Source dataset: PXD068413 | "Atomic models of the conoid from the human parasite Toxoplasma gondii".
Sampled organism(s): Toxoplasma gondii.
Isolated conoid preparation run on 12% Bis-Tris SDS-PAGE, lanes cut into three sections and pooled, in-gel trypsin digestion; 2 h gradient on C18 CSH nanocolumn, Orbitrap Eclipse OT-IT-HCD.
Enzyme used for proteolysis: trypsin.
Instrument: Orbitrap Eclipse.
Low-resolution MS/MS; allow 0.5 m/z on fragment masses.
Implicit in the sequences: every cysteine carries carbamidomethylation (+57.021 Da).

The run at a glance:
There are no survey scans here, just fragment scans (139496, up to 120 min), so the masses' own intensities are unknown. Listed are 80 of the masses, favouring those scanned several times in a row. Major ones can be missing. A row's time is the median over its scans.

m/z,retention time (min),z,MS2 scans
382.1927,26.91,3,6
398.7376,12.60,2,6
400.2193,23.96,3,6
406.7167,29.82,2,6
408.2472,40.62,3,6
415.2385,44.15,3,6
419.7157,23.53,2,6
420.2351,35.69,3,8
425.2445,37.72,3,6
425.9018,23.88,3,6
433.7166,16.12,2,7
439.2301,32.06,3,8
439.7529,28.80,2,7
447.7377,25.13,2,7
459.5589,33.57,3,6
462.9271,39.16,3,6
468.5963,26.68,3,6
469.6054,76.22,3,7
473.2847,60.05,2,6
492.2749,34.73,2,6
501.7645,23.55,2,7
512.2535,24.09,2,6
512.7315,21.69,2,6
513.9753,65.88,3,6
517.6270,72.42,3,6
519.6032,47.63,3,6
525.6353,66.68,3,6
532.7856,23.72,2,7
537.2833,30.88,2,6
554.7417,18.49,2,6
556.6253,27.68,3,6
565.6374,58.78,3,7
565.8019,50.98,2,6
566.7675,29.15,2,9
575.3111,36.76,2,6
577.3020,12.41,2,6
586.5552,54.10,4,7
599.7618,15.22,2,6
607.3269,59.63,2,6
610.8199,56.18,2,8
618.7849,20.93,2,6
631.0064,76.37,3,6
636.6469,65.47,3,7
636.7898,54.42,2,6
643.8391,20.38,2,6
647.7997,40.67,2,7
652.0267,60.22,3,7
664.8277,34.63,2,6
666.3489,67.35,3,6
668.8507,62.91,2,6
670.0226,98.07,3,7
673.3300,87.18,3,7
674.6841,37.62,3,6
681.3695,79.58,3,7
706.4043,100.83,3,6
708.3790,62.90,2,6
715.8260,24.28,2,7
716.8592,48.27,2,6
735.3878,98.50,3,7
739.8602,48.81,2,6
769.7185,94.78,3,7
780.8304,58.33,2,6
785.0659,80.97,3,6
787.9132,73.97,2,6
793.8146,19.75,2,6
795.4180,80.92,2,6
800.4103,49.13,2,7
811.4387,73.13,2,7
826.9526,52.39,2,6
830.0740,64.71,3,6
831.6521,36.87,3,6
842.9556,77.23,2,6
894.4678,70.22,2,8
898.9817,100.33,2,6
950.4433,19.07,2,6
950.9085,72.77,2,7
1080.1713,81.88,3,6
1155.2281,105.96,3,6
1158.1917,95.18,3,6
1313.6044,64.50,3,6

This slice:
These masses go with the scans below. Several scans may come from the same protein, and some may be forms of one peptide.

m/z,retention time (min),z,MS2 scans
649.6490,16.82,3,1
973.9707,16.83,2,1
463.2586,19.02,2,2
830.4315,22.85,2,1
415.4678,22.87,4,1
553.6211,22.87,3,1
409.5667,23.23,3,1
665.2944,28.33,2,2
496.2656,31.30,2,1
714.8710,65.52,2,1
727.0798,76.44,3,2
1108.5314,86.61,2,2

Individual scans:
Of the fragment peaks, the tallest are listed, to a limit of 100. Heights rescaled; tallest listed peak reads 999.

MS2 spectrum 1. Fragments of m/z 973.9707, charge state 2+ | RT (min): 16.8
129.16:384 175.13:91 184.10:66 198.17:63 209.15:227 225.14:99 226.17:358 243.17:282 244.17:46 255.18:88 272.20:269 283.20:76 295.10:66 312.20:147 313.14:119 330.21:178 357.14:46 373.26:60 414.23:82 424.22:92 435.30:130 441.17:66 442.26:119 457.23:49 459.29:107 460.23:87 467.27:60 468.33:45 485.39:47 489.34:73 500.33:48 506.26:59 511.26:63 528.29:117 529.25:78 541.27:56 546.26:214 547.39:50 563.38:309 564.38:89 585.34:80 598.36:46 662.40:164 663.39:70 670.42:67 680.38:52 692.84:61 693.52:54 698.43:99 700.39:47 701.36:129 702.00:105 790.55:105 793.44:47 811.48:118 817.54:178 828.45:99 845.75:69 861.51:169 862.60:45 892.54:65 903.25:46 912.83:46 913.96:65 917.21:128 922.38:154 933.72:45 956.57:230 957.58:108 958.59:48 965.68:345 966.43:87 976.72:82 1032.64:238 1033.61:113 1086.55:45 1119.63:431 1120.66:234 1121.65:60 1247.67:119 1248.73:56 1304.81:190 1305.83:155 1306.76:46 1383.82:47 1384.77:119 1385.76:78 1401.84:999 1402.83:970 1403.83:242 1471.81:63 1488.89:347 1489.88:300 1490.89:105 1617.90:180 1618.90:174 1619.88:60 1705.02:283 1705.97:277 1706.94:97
Proposed sequence: NKSESPGQSGNAQVGAYPR
Certainty: confident
Protein: Uncharacterized protein (TGRH88_039720, A0A7J6JYY2)
Ions assigned: 175.13 = y1, 225.14 = b2-H2O, 226.17 = b2-NH3, 243.17 = b2, 255.18 = y2-NH3, 272.20 = y2, 312.20 = b3-H2O, 330.21 = b3, 435.30 = y3, 441.17 = b4-H2O, 442.26 = b4-NH3, 459.29 = b4, 489.34 = y4-NH3, 506.26 = y4, 528.29 = b5-H2O, 546.26 = b5, 547.39 = b5 iso1, 563.38 = y5, 564.38 = y5 iso1, 662.40 = y6, 663.39 = y6 iso1, 700.39 = b7, 701.36 = y14^2, 790.55 = y7, 811.48 = b8-NH3, 828.45 = b8, 861.51 = y8, 862.60 = y8 iso1, 917.21 = y18^2, 1032.64 = y10, 1033.61 = y10 iso1, 1086.55 = b11, 1119.63 = y11, 1120.66 = y11 iso1, 1247.67 = y12, 1248.73 = y12 iso1, 1304.81 = y13, 1305.83 = y13 iso1, 1383.82 = y14-H2O, 1384.77 = b14, 1385.76 = b14 iso1, 1401.84 = y14, 1402.83 = y14 iso1, 1471.81 = y15-NH3, 1488.89 = y15, 1489.88 = y15 iso1, 1617.90 = y16, 1618.90 = y16 iso1, 1705.02 = y17, 1705.97 = y17 iso1

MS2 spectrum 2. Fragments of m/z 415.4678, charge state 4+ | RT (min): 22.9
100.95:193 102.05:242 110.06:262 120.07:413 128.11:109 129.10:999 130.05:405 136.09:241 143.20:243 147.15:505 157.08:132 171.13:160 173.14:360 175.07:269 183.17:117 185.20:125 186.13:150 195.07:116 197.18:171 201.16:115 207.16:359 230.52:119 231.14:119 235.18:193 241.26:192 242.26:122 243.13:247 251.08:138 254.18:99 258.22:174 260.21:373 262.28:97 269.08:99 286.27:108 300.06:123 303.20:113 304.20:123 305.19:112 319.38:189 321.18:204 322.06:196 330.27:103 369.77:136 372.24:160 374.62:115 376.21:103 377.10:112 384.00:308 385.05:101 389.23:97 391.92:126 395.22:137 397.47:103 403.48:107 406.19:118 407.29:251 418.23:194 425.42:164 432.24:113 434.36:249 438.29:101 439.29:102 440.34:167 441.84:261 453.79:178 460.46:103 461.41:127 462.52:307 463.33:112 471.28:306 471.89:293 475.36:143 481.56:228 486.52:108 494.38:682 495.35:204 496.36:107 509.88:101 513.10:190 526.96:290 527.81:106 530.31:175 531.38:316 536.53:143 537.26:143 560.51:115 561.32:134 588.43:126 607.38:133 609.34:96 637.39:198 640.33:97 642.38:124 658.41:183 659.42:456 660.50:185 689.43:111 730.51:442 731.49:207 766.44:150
Proposed sequence: GGKEQHETGQISFLK
Certainty: confident
Protein: Uncharacterized protein (TGRH88_039720, A0A7J6JYY2)
Ions assigned: 110.06 = immonium H, 120.07 = immonium F, 129.10 = y1-H2O, 147.15 = y1, 243.13 = b3, 260.21 = y2, 372.24 = b4, 384.00 = b7^2, 389.23 = y3-H2O or b11^3, 407.29 = y3, 434.36 = b8^2, 462.52 = b9^2, 494.38 = y4, 495.35 = y4 iso1, 526.96 = b10^2, 607.38 = y5, 637.39 = b6, 766.44 = b7

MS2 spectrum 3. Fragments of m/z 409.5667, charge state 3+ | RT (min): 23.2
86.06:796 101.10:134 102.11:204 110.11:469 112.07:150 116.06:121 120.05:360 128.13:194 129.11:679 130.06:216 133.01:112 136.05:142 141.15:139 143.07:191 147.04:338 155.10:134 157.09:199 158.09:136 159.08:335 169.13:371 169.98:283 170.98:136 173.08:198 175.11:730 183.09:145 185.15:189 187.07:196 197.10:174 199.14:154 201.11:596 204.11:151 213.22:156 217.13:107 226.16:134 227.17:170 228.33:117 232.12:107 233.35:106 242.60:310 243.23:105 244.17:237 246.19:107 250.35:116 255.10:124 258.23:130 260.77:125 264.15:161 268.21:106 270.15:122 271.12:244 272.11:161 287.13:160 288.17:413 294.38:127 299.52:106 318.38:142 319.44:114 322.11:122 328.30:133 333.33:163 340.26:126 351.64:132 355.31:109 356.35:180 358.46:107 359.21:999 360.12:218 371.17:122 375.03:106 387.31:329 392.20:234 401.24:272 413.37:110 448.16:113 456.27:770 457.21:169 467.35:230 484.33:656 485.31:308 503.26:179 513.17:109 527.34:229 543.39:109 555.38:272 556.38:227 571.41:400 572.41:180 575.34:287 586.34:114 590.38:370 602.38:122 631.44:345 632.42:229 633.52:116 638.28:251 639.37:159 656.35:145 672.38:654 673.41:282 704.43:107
Proposed sequence: RSDPVTSPVLR
Certainty: confident
Protein: SURF1-like protein (TGME49_311150, A0A125YJA1)
Ions assigned: 86.06 = immonium L/I, 129.11 = a1, 175.11 = y1, 226.16 = b2-H2O, 227.17 = b2-NH3, 244.17 = b2, 288.17 = y2, 359.21 = b3, 360.12 = b3 iso1, 387.31 = y3, 456.27 = b4, 457.21 = b4 iso1, 467.35 = y4-NH3, 484.33 = y4, 555.38 = b5, 571.41 = y5, 572.41 = y5 iso1, 656.35 = b6, 672.38 = y6, 673.41 = y6 iso1

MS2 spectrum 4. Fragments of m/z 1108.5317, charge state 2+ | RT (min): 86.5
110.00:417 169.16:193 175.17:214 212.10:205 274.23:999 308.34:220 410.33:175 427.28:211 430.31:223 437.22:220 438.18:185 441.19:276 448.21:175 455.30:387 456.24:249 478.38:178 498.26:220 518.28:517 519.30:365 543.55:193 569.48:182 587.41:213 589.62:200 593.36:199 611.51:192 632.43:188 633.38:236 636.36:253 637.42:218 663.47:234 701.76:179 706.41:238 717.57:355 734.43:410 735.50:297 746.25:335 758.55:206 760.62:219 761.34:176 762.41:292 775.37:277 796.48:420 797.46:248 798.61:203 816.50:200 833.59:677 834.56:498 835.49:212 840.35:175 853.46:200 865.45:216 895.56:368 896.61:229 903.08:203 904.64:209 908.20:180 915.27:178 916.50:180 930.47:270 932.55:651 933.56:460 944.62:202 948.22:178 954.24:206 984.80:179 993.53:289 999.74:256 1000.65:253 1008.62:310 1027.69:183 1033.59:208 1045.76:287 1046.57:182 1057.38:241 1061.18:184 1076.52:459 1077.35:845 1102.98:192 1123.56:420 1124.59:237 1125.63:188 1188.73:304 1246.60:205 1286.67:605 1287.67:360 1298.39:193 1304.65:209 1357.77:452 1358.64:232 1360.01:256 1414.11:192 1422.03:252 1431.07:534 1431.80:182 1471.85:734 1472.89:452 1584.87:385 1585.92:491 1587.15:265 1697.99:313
Proposed sequence: AATGAM[Oxidation]ILNAYDIVYDEDVR
Certainty: confident
Protein: SURF1-like protein (TGME49_311150, A0A125YJA1)
Ions assigned: 175.17 = y1, 274.23 = y2, 518.28 = y4, 632.43 = b7, 633.38 = y5, 796.48 = y6, 797.46 = y6 iso1, 895.56 = y7, 896.61 = y7 iso1, 930.47 = b10, 1008.62 = y8, 1123.56 = y9, 1124.59 = y9 iso1, 1286.67 = y10, 1287.67 = y10 iso1, 1304.65 = b13-NH3, 1357.77 = y11, 1358.64 = y11 iso1, 1471.85 = y12, 1472.89 = y12 iso1, 1584.87 = y13, 1697.99 = y14

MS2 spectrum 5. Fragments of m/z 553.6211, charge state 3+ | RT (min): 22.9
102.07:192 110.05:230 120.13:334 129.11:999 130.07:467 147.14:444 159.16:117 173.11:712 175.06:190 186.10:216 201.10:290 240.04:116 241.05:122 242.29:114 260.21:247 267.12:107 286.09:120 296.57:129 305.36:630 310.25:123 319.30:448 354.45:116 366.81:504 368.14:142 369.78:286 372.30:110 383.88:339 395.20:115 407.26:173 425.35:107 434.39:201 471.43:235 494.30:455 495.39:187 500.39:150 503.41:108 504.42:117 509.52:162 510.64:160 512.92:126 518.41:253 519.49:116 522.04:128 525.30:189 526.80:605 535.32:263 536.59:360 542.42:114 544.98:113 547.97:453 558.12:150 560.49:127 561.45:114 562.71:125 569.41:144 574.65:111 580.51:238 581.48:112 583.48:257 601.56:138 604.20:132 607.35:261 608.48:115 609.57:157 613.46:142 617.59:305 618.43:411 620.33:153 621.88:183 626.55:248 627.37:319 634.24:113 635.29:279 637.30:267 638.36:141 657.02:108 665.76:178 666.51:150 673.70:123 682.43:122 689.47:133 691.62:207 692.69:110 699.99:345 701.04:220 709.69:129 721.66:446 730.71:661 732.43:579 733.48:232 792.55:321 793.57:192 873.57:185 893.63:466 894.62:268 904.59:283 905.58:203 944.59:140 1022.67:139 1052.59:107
The same neutral mass as scan 2, in a different charge state and at about the same time. The peaks in common include that scan's b7^2, b8^2, b10^2, y1, y2, y3, y4 and y5.
Proposed sequence: GGKEQHETGQISFLK
Certainty: confident
Protein: Uncharacterized protein (TGRH88_039720, A0A7J6JYY2)
Ions assigned: 110.05 = immonium H, 120.13 = immonium F, 129.11 = y1-H2O, 147.14 = y1, 260.21 = y2, 319.30 = b6^2, 372.30 = b4, 383.88 = b7^2, 407.26 = y3, 434.39 = b8^2, 494.30 = y4, 495.39 = y4 iso1, 500.39 = b5, 526.80 = b10^2, 547.97 = precursor-H2O^3, 580.51 = y10^2, 583.48 = b11^2, 607.35 = y5, 608.48 = y5 iso1, 620.33 = b6-NH3, 637.30 = b6, 638.36 = b6 iso1, 792.55 = y7, 793.57 = y7 iso1, 893.63 = y8, 894.62 = y8 iso1, 1022.67 = y9, 1052.59 = b10

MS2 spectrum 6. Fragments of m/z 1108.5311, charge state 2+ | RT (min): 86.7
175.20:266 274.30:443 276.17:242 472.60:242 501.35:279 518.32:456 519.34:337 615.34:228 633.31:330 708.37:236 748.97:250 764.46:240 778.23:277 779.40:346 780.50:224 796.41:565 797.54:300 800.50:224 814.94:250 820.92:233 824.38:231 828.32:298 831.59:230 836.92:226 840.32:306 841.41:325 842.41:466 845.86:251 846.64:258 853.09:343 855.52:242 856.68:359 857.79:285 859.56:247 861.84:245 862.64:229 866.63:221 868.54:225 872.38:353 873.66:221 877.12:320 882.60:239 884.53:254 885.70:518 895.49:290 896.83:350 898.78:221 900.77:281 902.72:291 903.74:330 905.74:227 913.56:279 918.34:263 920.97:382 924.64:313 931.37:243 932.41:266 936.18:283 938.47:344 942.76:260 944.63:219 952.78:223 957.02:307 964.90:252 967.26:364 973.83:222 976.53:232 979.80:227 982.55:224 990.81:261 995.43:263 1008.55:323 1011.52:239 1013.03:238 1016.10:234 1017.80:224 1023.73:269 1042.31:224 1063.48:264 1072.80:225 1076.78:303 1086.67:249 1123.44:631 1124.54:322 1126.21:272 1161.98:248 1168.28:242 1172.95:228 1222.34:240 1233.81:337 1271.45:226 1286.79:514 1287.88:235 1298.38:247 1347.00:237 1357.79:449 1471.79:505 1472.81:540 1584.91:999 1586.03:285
Same precursor as scan 4 and at about the same time. Recurring here: that scan's y6, y7, y8, y9, y10, y11, y12 and y13.
Proposed sequence: AATGAM[Oxidation]ILNAYDIVYDEDVR
Certainty: confident
Protein: SURF1-like protein (TGME49_311150, A0A125YJA1)
Ions assigned: 175.20 = y1, 274.30 = y2, 501.35 = b6-H2O or y4-NH3, 518.32 = y4, 633.31 = y5, 796.41 = y6, 797.54 = y6 iso1, 831.59 = a9, 841.41 = b9-H2O, 859.56 = b9, 895.49 = y7, 913.56 = b10-NH3, 1008.55 = y8, 1123.44 = y9, 1124.54 = y9 iso1, 1286.79 = y10, 1287.88 = y10 iso1, 1357.79 = y11, 1471.79 = y12, 1472.81 = y12 iso1, 1584.91 = y13, 1586.03 = y13 iso1

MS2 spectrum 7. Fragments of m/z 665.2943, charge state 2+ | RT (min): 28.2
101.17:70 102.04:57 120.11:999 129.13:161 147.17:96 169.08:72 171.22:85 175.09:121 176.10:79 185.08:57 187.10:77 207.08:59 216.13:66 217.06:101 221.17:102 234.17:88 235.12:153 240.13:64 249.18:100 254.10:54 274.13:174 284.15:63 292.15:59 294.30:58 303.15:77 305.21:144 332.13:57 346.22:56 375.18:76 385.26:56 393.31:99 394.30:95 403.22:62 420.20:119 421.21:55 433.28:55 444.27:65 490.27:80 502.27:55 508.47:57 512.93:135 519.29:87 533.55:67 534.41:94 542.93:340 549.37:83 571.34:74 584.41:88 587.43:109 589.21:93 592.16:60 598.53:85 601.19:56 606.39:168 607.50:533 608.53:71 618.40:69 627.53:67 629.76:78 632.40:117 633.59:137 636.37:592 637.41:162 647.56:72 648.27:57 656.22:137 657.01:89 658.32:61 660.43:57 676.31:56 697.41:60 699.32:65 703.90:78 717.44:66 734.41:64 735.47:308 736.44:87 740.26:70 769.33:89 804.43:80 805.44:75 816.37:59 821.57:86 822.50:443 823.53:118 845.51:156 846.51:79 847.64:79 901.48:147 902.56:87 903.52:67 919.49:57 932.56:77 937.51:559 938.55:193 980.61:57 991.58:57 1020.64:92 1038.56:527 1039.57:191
Proposed sequence: GSFTDSVSEDASK
Certainty: confident
Protein: Uncharacterized protein (TGRH88_039720, A0A7J6JYY2)
Ions assigned: 120.11 = immonium F, 129.13 = y1-H2O, 147.17 = y1, 216.13 = y2-H2O, 234.17 = y2, 274.13 = b3-H2O, 292.15 = b3, 305.21 = y3, 375.18 = b4-H2O, 393.31 = b4, 403.22 = y4-NH3, 420.20 = y4, 490.27 = b5-H2O, 549.37 = y5, 618.40 = y6-H2O, 636.37 = y6, 637.41 = y6 iso1, 656.22 = precursor-H2O^2, 676.31 = b7-H2O, 717.44 = y7-H2O, 735.47 = y7, 736.44 = y7 iso1, 804.43 = y8-H2O, 822.50 = y8, 823.53 = y8 iso1, 919.49 = y9-H2O, 937.51 = y9, 938.55 = y9 iso1, 1038.56 = y10, 1039.57 = y10 iso1

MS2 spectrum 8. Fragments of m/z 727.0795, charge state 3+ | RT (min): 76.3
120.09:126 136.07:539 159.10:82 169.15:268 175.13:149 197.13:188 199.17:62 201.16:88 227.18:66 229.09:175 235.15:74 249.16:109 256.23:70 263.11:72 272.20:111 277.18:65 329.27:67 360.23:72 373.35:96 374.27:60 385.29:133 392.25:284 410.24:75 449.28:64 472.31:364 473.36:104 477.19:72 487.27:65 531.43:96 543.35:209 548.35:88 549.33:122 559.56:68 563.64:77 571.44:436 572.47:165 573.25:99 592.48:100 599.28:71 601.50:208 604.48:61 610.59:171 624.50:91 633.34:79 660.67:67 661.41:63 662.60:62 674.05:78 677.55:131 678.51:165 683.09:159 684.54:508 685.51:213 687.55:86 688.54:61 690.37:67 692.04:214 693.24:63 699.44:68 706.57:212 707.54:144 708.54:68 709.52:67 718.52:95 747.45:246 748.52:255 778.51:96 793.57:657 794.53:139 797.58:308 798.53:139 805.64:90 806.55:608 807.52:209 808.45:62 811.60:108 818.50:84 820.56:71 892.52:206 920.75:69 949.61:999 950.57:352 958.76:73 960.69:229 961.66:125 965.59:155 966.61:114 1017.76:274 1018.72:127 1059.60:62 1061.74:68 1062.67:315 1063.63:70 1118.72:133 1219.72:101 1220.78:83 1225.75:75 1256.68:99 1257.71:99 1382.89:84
Proposed sequence: VGPRPGLEPGTTGYLLVSPLR
Certainty: confident
Protein: SURF1-like protein (TGME49_311150, A0A125YJA1)
Ions assigned: 136.07 = immonium Y, 175.13 = y1, 385.29 = y3, 392.25 = b4-H2O, 410.24 = b4, 472.31 = y4, 473.36 = y4 iso1, 531.43 = b11^2, 571.44 = y5, 572.47 = y5 iso1, 601.50 = b13-H2O^2 or y11-H2O^2, 610.59 = y11^2 or b13^2, 677.55 = b7, 678.51 = y13-H2O^2, 683.09 = b14-H2O^2, 684.54 = y6, 685.51 = y6 iso1, 687.55 = y13^2, 692.04 = b14^2, 748.52 = b15^2, 778.51 = a8, 797.58 = y7, 798.53 = y7 iso1, 806.55 = b8, 807.52 = b8 iso1, 960.69 = y8, 961.66 = y8 iso1, 1017.76 = y9, 1018.72 = y9 iso1, 1061.74 = b11, 1118.72 = y10, 1219.72 = b13 or y11, 1382.89 = b14

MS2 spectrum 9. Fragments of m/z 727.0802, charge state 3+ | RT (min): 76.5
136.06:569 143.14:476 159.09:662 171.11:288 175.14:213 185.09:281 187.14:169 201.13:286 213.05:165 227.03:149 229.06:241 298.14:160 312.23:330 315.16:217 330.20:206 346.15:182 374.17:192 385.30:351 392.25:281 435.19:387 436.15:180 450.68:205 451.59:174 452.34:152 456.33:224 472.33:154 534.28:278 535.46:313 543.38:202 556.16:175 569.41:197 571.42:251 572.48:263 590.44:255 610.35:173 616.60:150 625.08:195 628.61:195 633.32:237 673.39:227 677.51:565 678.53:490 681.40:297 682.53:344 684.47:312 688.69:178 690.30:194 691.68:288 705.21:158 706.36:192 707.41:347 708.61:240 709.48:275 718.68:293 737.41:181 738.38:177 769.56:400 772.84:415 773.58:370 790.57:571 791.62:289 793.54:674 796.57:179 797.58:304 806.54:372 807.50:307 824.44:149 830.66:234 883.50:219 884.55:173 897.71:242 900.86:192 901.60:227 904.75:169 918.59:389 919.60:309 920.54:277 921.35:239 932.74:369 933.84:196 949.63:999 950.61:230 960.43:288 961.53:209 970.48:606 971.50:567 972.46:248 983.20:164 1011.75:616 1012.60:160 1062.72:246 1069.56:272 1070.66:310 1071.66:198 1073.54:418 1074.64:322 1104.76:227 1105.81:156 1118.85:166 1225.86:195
Same precursor as scan 8 and at about the same time. The peaks in common include that scan's b8, y1, y3, y4, y5, y6, y7 and y10.
Proposed sequence: VGPRPGLEPGTTGYLLVSPLR
Certainty: confident
Protein: SURF1-like protein (TGME49_311150, A0A125YJA1)
Ions assigned: 136.06 = immonium Y, 175.14 = y1, 385.30 = y3, 392.25 = b4-H2O, 452.34 = b9^2, 472.33 = y4, 571.42 = y5, 610.35 = b13^2 or y11^2, 677.51 = b7, 684.47 = y6, 797.58 = y7, 806.54 = b8, 960.43 = b10 or y8, 1118.85 = y10

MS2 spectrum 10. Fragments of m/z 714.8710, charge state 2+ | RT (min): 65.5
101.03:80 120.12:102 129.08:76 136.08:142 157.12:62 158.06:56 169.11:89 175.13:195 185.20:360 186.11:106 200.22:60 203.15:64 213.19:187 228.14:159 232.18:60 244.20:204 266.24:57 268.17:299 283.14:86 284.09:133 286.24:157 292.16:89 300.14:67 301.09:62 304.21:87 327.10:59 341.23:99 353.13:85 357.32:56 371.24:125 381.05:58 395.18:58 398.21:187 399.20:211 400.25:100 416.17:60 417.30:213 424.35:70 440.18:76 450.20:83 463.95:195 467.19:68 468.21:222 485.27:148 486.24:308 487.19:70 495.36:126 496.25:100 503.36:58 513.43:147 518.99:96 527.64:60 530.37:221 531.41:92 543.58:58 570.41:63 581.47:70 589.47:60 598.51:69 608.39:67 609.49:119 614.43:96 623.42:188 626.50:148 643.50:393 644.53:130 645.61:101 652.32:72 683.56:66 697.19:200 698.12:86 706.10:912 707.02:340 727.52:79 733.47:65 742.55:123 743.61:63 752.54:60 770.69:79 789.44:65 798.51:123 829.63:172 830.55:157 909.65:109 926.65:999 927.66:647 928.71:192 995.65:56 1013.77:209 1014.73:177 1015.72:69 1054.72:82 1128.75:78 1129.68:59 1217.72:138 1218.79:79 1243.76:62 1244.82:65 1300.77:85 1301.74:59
Proposed sequence: QGDDSPSVLLLER
Certainty: confident
Protein: Uncharacterized protein (TGRH88_039720, A0A7J6JYY2)
Ions assigned: 157.12 = y1-H2O, 169.11 = b2-NH3, 175.13 = y1, 283.14 = b3-H2O, 284.09 = b3-NH3, 286.24 = y2-H2O, 304.21 = y2, 398.21 = b4-H2O, 399.20 = b4-NH3, 416.17 = b4, 417.30 = y3, 463.95 = y8^2, 485.27 = b5-H2O, 486.24 = b5-NH3, 487.19 = b5-NH3 iso1, 503.36 = b5, 513.43 = y4-NH3, 530.37 = y4, 531.41 = y4 iso1, 626.50 = y5-NH3, 643.50 = y5, 644.53 = y5 iso1, 706.10 = precursor-H2O^2, 742.55 = y6, 743.61 = y6 iso1, 829.63 = y7, 909.65 = y8-NH3, 926.65 = y8, 927.66 = y8 iso1, 1013.77 = y9, 1128.75 = y10, 1129.68 = y10 iso1, 1243.76 = y11, 1300.77 = y12, 1301.74 = y12 iso1

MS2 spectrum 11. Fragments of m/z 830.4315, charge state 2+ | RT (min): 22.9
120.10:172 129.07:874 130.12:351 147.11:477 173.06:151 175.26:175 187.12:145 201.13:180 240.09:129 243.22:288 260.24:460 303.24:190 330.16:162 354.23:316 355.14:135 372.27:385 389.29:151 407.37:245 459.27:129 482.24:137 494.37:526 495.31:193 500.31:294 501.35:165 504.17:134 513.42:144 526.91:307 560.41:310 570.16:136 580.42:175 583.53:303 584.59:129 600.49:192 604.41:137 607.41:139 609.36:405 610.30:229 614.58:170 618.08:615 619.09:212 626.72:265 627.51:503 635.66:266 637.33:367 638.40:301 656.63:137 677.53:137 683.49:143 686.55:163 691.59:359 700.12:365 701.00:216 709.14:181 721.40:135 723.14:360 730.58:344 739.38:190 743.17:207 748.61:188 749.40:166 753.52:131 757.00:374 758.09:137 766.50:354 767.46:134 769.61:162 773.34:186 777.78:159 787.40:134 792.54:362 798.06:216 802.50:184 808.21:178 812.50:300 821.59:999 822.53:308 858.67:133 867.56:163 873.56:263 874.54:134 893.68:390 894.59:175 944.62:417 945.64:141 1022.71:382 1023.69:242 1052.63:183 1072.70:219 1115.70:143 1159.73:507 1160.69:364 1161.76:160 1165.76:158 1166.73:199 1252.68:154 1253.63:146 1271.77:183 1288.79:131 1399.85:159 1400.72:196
Proposed sequence: GGKEQHETGQISFLK with an M+1 precursor
Certainty: confident
Protein: Uncharacterized protein (TGRH88_039720, A0A7J6JYY2)
Ions assigned: 120.10 = immonium F, 147.11 = y1, 243.22 = b3, 260.24 = y2, 354.23 = b4-H2O, 372.27 = b4, 389.29 = y3-H2O, 407.37 = y3, 482.24 = b5-H2O, 494.37 = y4, 495.31 = y4 iso1, 500.31 = b5, 526.91 = b10^2, 580.42 = y10^2, 583.53 = b11^2, 607.41 = y5, 609.36 = a6, 637.33 = b6, 709.14 = y12^2, 757.00 = b14^2, 766.50 = b7, 767.46 = b7 iso1, 792.54 = y7, 867.56 = b8, 893.68 = y8, 894.59 = y8 iso1, 1022.71 = y9, 1023.69 = y9 iso1, 1052.63 = b10, 1159.73 = y10, 1160.69 = y10 iso1, 1165.76 = b11, 1252.68 = b12, 1253.63 = b12 iso1, 1399.85 = b13 or y12-NH3

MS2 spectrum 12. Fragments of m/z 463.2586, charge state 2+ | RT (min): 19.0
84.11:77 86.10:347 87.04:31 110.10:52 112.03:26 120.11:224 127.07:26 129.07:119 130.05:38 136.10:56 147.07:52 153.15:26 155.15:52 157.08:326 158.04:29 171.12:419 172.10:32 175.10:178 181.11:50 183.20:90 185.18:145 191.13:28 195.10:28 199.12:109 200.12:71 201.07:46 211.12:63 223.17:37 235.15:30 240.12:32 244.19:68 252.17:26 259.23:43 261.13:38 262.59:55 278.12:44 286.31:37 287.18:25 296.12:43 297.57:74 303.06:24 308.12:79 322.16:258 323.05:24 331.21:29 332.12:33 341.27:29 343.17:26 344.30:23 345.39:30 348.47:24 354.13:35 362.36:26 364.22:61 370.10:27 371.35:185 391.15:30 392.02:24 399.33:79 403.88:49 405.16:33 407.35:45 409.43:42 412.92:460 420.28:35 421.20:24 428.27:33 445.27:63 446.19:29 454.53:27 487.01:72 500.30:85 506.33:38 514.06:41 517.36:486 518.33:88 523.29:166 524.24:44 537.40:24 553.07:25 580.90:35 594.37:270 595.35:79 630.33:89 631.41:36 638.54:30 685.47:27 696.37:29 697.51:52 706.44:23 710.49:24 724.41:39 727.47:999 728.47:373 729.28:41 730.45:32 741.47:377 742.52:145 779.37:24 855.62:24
Proposed sequence: TPPLPSSAR
Certainty: confident
Protein: Uncharacterized protein (TGRH88_039720, A0A7J6JYY2)
Ions assigned: 86.10 = immonium L/I, 157.08 = y1-H2O, 171.12 = a2, 175.10 = y1, 181.11 = b2-H2O, 199.12 = b2, 278.12 = b3-H2O, 296.12 = b3, 412.92 = y8^2, 420.28 = y4, 500.30 = y5-NH3, 506.33 = b5, 517.36 = y5, 518.33 = y5 iso1, 630.33 = y6, 631.41 = y6 iso1, 727.47 = y7, 728.47 = y7 iso1

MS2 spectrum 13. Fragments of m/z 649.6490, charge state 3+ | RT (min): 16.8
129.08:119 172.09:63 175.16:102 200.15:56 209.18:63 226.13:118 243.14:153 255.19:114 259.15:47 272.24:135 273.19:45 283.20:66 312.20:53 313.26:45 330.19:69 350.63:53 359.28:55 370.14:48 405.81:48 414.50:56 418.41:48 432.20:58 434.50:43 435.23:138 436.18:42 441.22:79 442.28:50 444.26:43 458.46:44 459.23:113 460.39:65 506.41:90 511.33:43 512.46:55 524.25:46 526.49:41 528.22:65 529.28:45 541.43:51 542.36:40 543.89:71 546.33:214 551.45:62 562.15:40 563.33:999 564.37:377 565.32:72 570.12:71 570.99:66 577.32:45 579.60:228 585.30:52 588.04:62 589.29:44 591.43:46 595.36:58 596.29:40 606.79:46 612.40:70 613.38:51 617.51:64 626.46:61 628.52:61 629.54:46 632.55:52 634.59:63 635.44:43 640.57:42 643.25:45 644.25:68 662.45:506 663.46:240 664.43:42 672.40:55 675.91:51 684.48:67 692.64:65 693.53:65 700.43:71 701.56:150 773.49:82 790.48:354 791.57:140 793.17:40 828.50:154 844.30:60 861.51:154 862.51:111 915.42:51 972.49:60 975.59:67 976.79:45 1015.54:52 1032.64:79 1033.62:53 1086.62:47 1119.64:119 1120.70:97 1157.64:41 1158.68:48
The same neutral mass as scan 1, at another charge and at about the same time. Shared peaks include that scan's y4, y5, y6, y7, y8, y10, y11 and y14^2.
Proposed sequence: NKSESPGQSGNAQVGAYPR
Certainty: confident
Protein: Uncharacterized protein (TGRH88_039720, A0A7J6JYY2)
Ions assigned: 175.16 = y1, 226.13 = b2-NH3, 243.14 = b2, 255.19 = y2-NH3, 272.24 = y2, 312.20 = b3-H2O, 330.19 = b3, 435.23 = y3, 436.18 = y3 iso1, 441.22 = b4-H2O, 459.23 = b4, 506.41 = y4, 546.33 = b5, 563.33 = y5, 564.37 = y5 iso1, 579.60 = b12^2, 662.45 = y6, 663.46 = y6 iso1, 700.43 = b7, 701.56 = y14^2, 773.49 = y7-NH3, 790.48 = y7, 791.57 = y7 iso1, 828.50 = b8, 861.51 = y8, 915.42 = b9, 972.49 = b10, 975.59 = y9, 1032.64 = y10, 1033.62 = y10 iso1, 1086.62 = b11, 1119.64 = y11, 1120.70 = y11 iso1, 1157.64 = b12

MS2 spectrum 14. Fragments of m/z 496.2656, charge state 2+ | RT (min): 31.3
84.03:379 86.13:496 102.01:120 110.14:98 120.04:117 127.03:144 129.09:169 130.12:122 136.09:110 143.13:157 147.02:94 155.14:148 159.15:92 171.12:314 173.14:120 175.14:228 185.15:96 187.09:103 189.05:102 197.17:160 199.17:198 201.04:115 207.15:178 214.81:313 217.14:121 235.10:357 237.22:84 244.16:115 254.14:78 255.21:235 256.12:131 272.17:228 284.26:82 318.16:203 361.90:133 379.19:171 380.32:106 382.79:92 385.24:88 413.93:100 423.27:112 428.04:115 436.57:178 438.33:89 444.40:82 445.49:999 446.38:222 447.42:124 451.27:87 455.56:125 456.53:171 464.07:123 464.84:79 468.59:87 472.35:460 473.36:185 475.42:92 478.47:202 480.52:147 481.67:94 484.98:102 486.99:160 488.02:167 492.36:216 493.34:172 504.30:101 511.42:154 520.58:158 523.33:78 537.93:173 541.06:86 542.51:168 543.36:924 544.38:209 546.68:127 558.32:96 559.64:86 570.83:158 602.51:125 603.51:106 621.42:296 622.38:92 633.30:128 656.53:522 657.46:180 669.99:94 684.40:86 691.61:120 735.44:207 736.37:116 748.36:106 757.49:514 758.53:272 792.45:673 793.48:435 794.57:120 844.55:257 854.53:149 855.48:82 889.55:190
Proposed sequence: M[Oxidation]STLASLPR
Certainty: confident
Protein: SURF1-like protein (TGME49_311150, A0A125YJA1)
Ions assigned: 86.13 = immonium L/I, 120.04 = a1, 175.14 = y1, 207.15 = a2, 217.14 = b2-H2O, 235.10 = b2, 254.14 = y2-H2O, 255.21 = y2-NH3, 272.17 = y2, 318.16 = b3-H2O, 385.24 = y3, 472.35 = y4, 473.36 = y4 iso1, 543.36 = y5, 544.38 = y5 iso1, 656.53 = y6, 657.46 = y6 iso1, 757.49 = y7, 758.53 = y7 iso1, 844.55 = y8

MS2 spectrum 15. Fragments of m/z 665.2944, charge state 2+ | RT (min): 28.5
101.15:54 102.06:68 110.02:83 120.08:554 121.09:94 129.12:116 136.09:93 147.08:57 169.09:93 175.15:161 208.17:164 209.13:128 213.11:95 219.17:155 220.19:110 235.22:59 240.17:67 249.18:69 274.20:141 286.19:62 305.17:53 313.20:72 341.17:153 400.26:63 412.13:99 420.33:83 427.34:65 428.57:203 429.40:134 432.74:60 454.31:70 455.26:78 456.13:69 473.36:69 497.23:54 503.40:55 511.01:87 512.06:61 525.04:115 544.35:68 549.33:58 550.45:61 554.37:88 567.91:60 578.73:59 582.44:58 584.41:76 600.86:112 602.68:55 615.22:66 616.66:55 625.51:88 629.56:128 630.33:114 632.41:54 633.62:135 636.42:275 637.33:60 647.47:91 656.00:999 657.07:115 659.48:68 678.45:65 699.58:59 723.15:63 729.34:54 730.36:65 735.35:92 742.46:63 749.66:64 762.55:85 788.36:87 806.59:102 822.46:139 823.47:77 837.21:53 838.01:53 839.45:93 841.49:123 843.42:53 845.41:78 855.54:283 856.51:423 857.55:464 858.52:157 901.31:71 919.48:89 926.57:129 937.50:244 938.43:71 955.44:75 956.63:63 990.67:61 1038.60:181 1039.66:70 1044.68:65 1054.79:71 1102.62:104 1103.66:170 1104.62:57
Same precursor as scan 7 and at about the same time. Recurring here: that scan's y3, y4, y5, y6, y7, y8, y9 and y10.
Proposed sequence: GSFTDSVSEDASK
Certainty: confident
Protein: Uncharacterized protein (TGRH88_039720, A0A7J6JYY2)
Ions assigned: 120.08 = immonium F, 129.12 = y1-H2O, 147.08 = y1, 274.20 = b3-H2O, 305.17 = y3, 412.13 = y8^2, 420.33 = y4, 549.33 = y5, 636.42 = y6, 637.33 = y6 iso1, 656.00 = precursor-H2O^2, 735.35 = y7, 822.46 = y8, 823.47 = y8 iso1, 919.48 = y9-H2O, 937.50 = y9, 938.43 = y9 iso1, 1038.60 = y10, 1039.66 = y10 iso1

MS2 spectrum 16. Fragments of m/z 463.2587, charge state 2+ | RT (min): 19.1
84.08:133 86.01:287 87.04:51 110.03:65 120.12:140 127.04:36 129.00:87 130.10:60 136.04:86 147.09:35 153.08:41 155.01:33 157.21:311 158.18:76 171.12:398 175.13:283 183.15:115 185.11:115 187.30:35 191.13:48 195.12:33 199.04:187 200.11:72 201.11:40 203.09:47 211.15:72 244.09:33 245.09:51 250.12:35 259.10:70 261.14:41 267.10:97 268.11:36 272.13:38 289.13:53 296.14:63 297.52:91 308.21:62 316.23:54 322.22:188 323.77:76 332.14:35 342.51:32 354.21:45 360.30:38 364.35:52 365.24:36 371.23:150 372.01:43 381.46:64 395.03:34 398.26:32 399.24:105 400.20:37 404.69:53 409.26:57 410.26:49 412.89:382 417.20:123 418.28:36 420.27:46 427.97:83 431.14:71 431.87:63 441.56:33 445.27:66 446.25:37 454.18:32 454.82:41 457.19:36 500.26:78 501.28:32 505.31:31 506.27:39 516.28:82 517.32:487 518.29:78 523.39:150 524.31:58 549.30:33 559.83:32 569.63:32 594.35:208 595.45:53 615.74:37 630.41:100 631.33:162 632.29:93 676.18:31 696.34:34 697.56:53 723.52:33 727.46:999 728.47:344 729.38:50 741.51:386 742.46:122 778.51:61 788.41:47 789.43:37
The same precursor as scan 12 and at about the same time. The peaks in common include that scan's b3, b5, y1, y4, y5, y6, y7 and y8^2.
Proposed sequence: TPPLPSSAR
Certainty: confident
Protein: Uncharacterized protein (TGRH88_039720, A0A7J6JYY2)
Ions assigned: 86.01 = immonium L/I, 157.21 = y1-H2O, 171.12 = a2, 175.13 = y1, 199.04 = b2, 296.14 = b3, 409.26 = b4, 412.89 = y8^2, 420.27 = y4, 500.26 = y5-NH3, 501.28 = y5-NH3 iso1, 506.27 = b5, 517.32 = y5, 518.29 = y5 iso1, 630.41 = y6, 727.46 = y7, 728.47 = y7 iso1

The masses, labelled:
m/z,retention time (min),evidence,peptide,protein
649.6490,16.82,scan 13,NKSESPGQSGNAQVGAYPR,Uncharacterized protein (A0A7J6JYY2)
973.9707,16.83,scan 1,NKSESPGQSGNAQVGAYPR,Uncharacterized protein (A0A7J6JYY2)
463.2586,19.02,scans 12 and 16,TPPLPSSAR,Uncharacterized protein (A0A7J6JYY2)
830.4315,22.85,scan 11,GGKEQHETGQISFLK with an M+1 precursor,Uncharacterized protein (A0A7J6JYY2)
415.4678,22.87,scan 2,GGKEQHETGQISFLK,Uncharacterized protein (A0A7J6JYY2)
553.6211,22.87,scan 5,GGKEQHETGQISFLK,Uncharacterized protein (A0A7J6JYY2)
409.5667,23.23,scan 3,RSDPVTSPVLR,SURF1-like protein (A0A125YJA1)
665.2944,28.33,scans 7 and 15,GSFTDSVSEDASK,Uncharacterized protein (A0A7J6JYY2)
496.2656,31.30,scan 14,M[Oxidation]STLASLPR,SURF1-like protein (A0A125YJA1)
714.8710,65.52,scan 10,QGDDSPSVLLLER,Uncharacterized protein (A0A7J6JYY2)
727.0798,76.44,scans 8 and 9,VGPRPGLEPGTTGYLLVSPLR,SURF1-like protein (A0A125YJA1)
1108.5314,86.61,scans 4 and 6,AATGAM[Oxidation]ILNAYDIVYDEDVR,SURF1-like protein (A0A125YJA1)

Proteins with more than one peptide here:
- Scans 1, 2, 5, 7, 10, 11, 12, 13, 15 and 16: 5 peptides of Uncharacterized protein (TGRH88_039720, A0A7J6JYY2). These scans cover residues 88-100, 196-208, 230-244, 296-304 and 382-400 of its 931 residues.
- Scans 3, 4, 6, 8, 9 and 14: 4 peptides of SURF1-like protein (TGME49_311150, A0A125YJA1). These scans cover residues 168-178, 356-376, 519-538 and 599-607 of its 685 residues.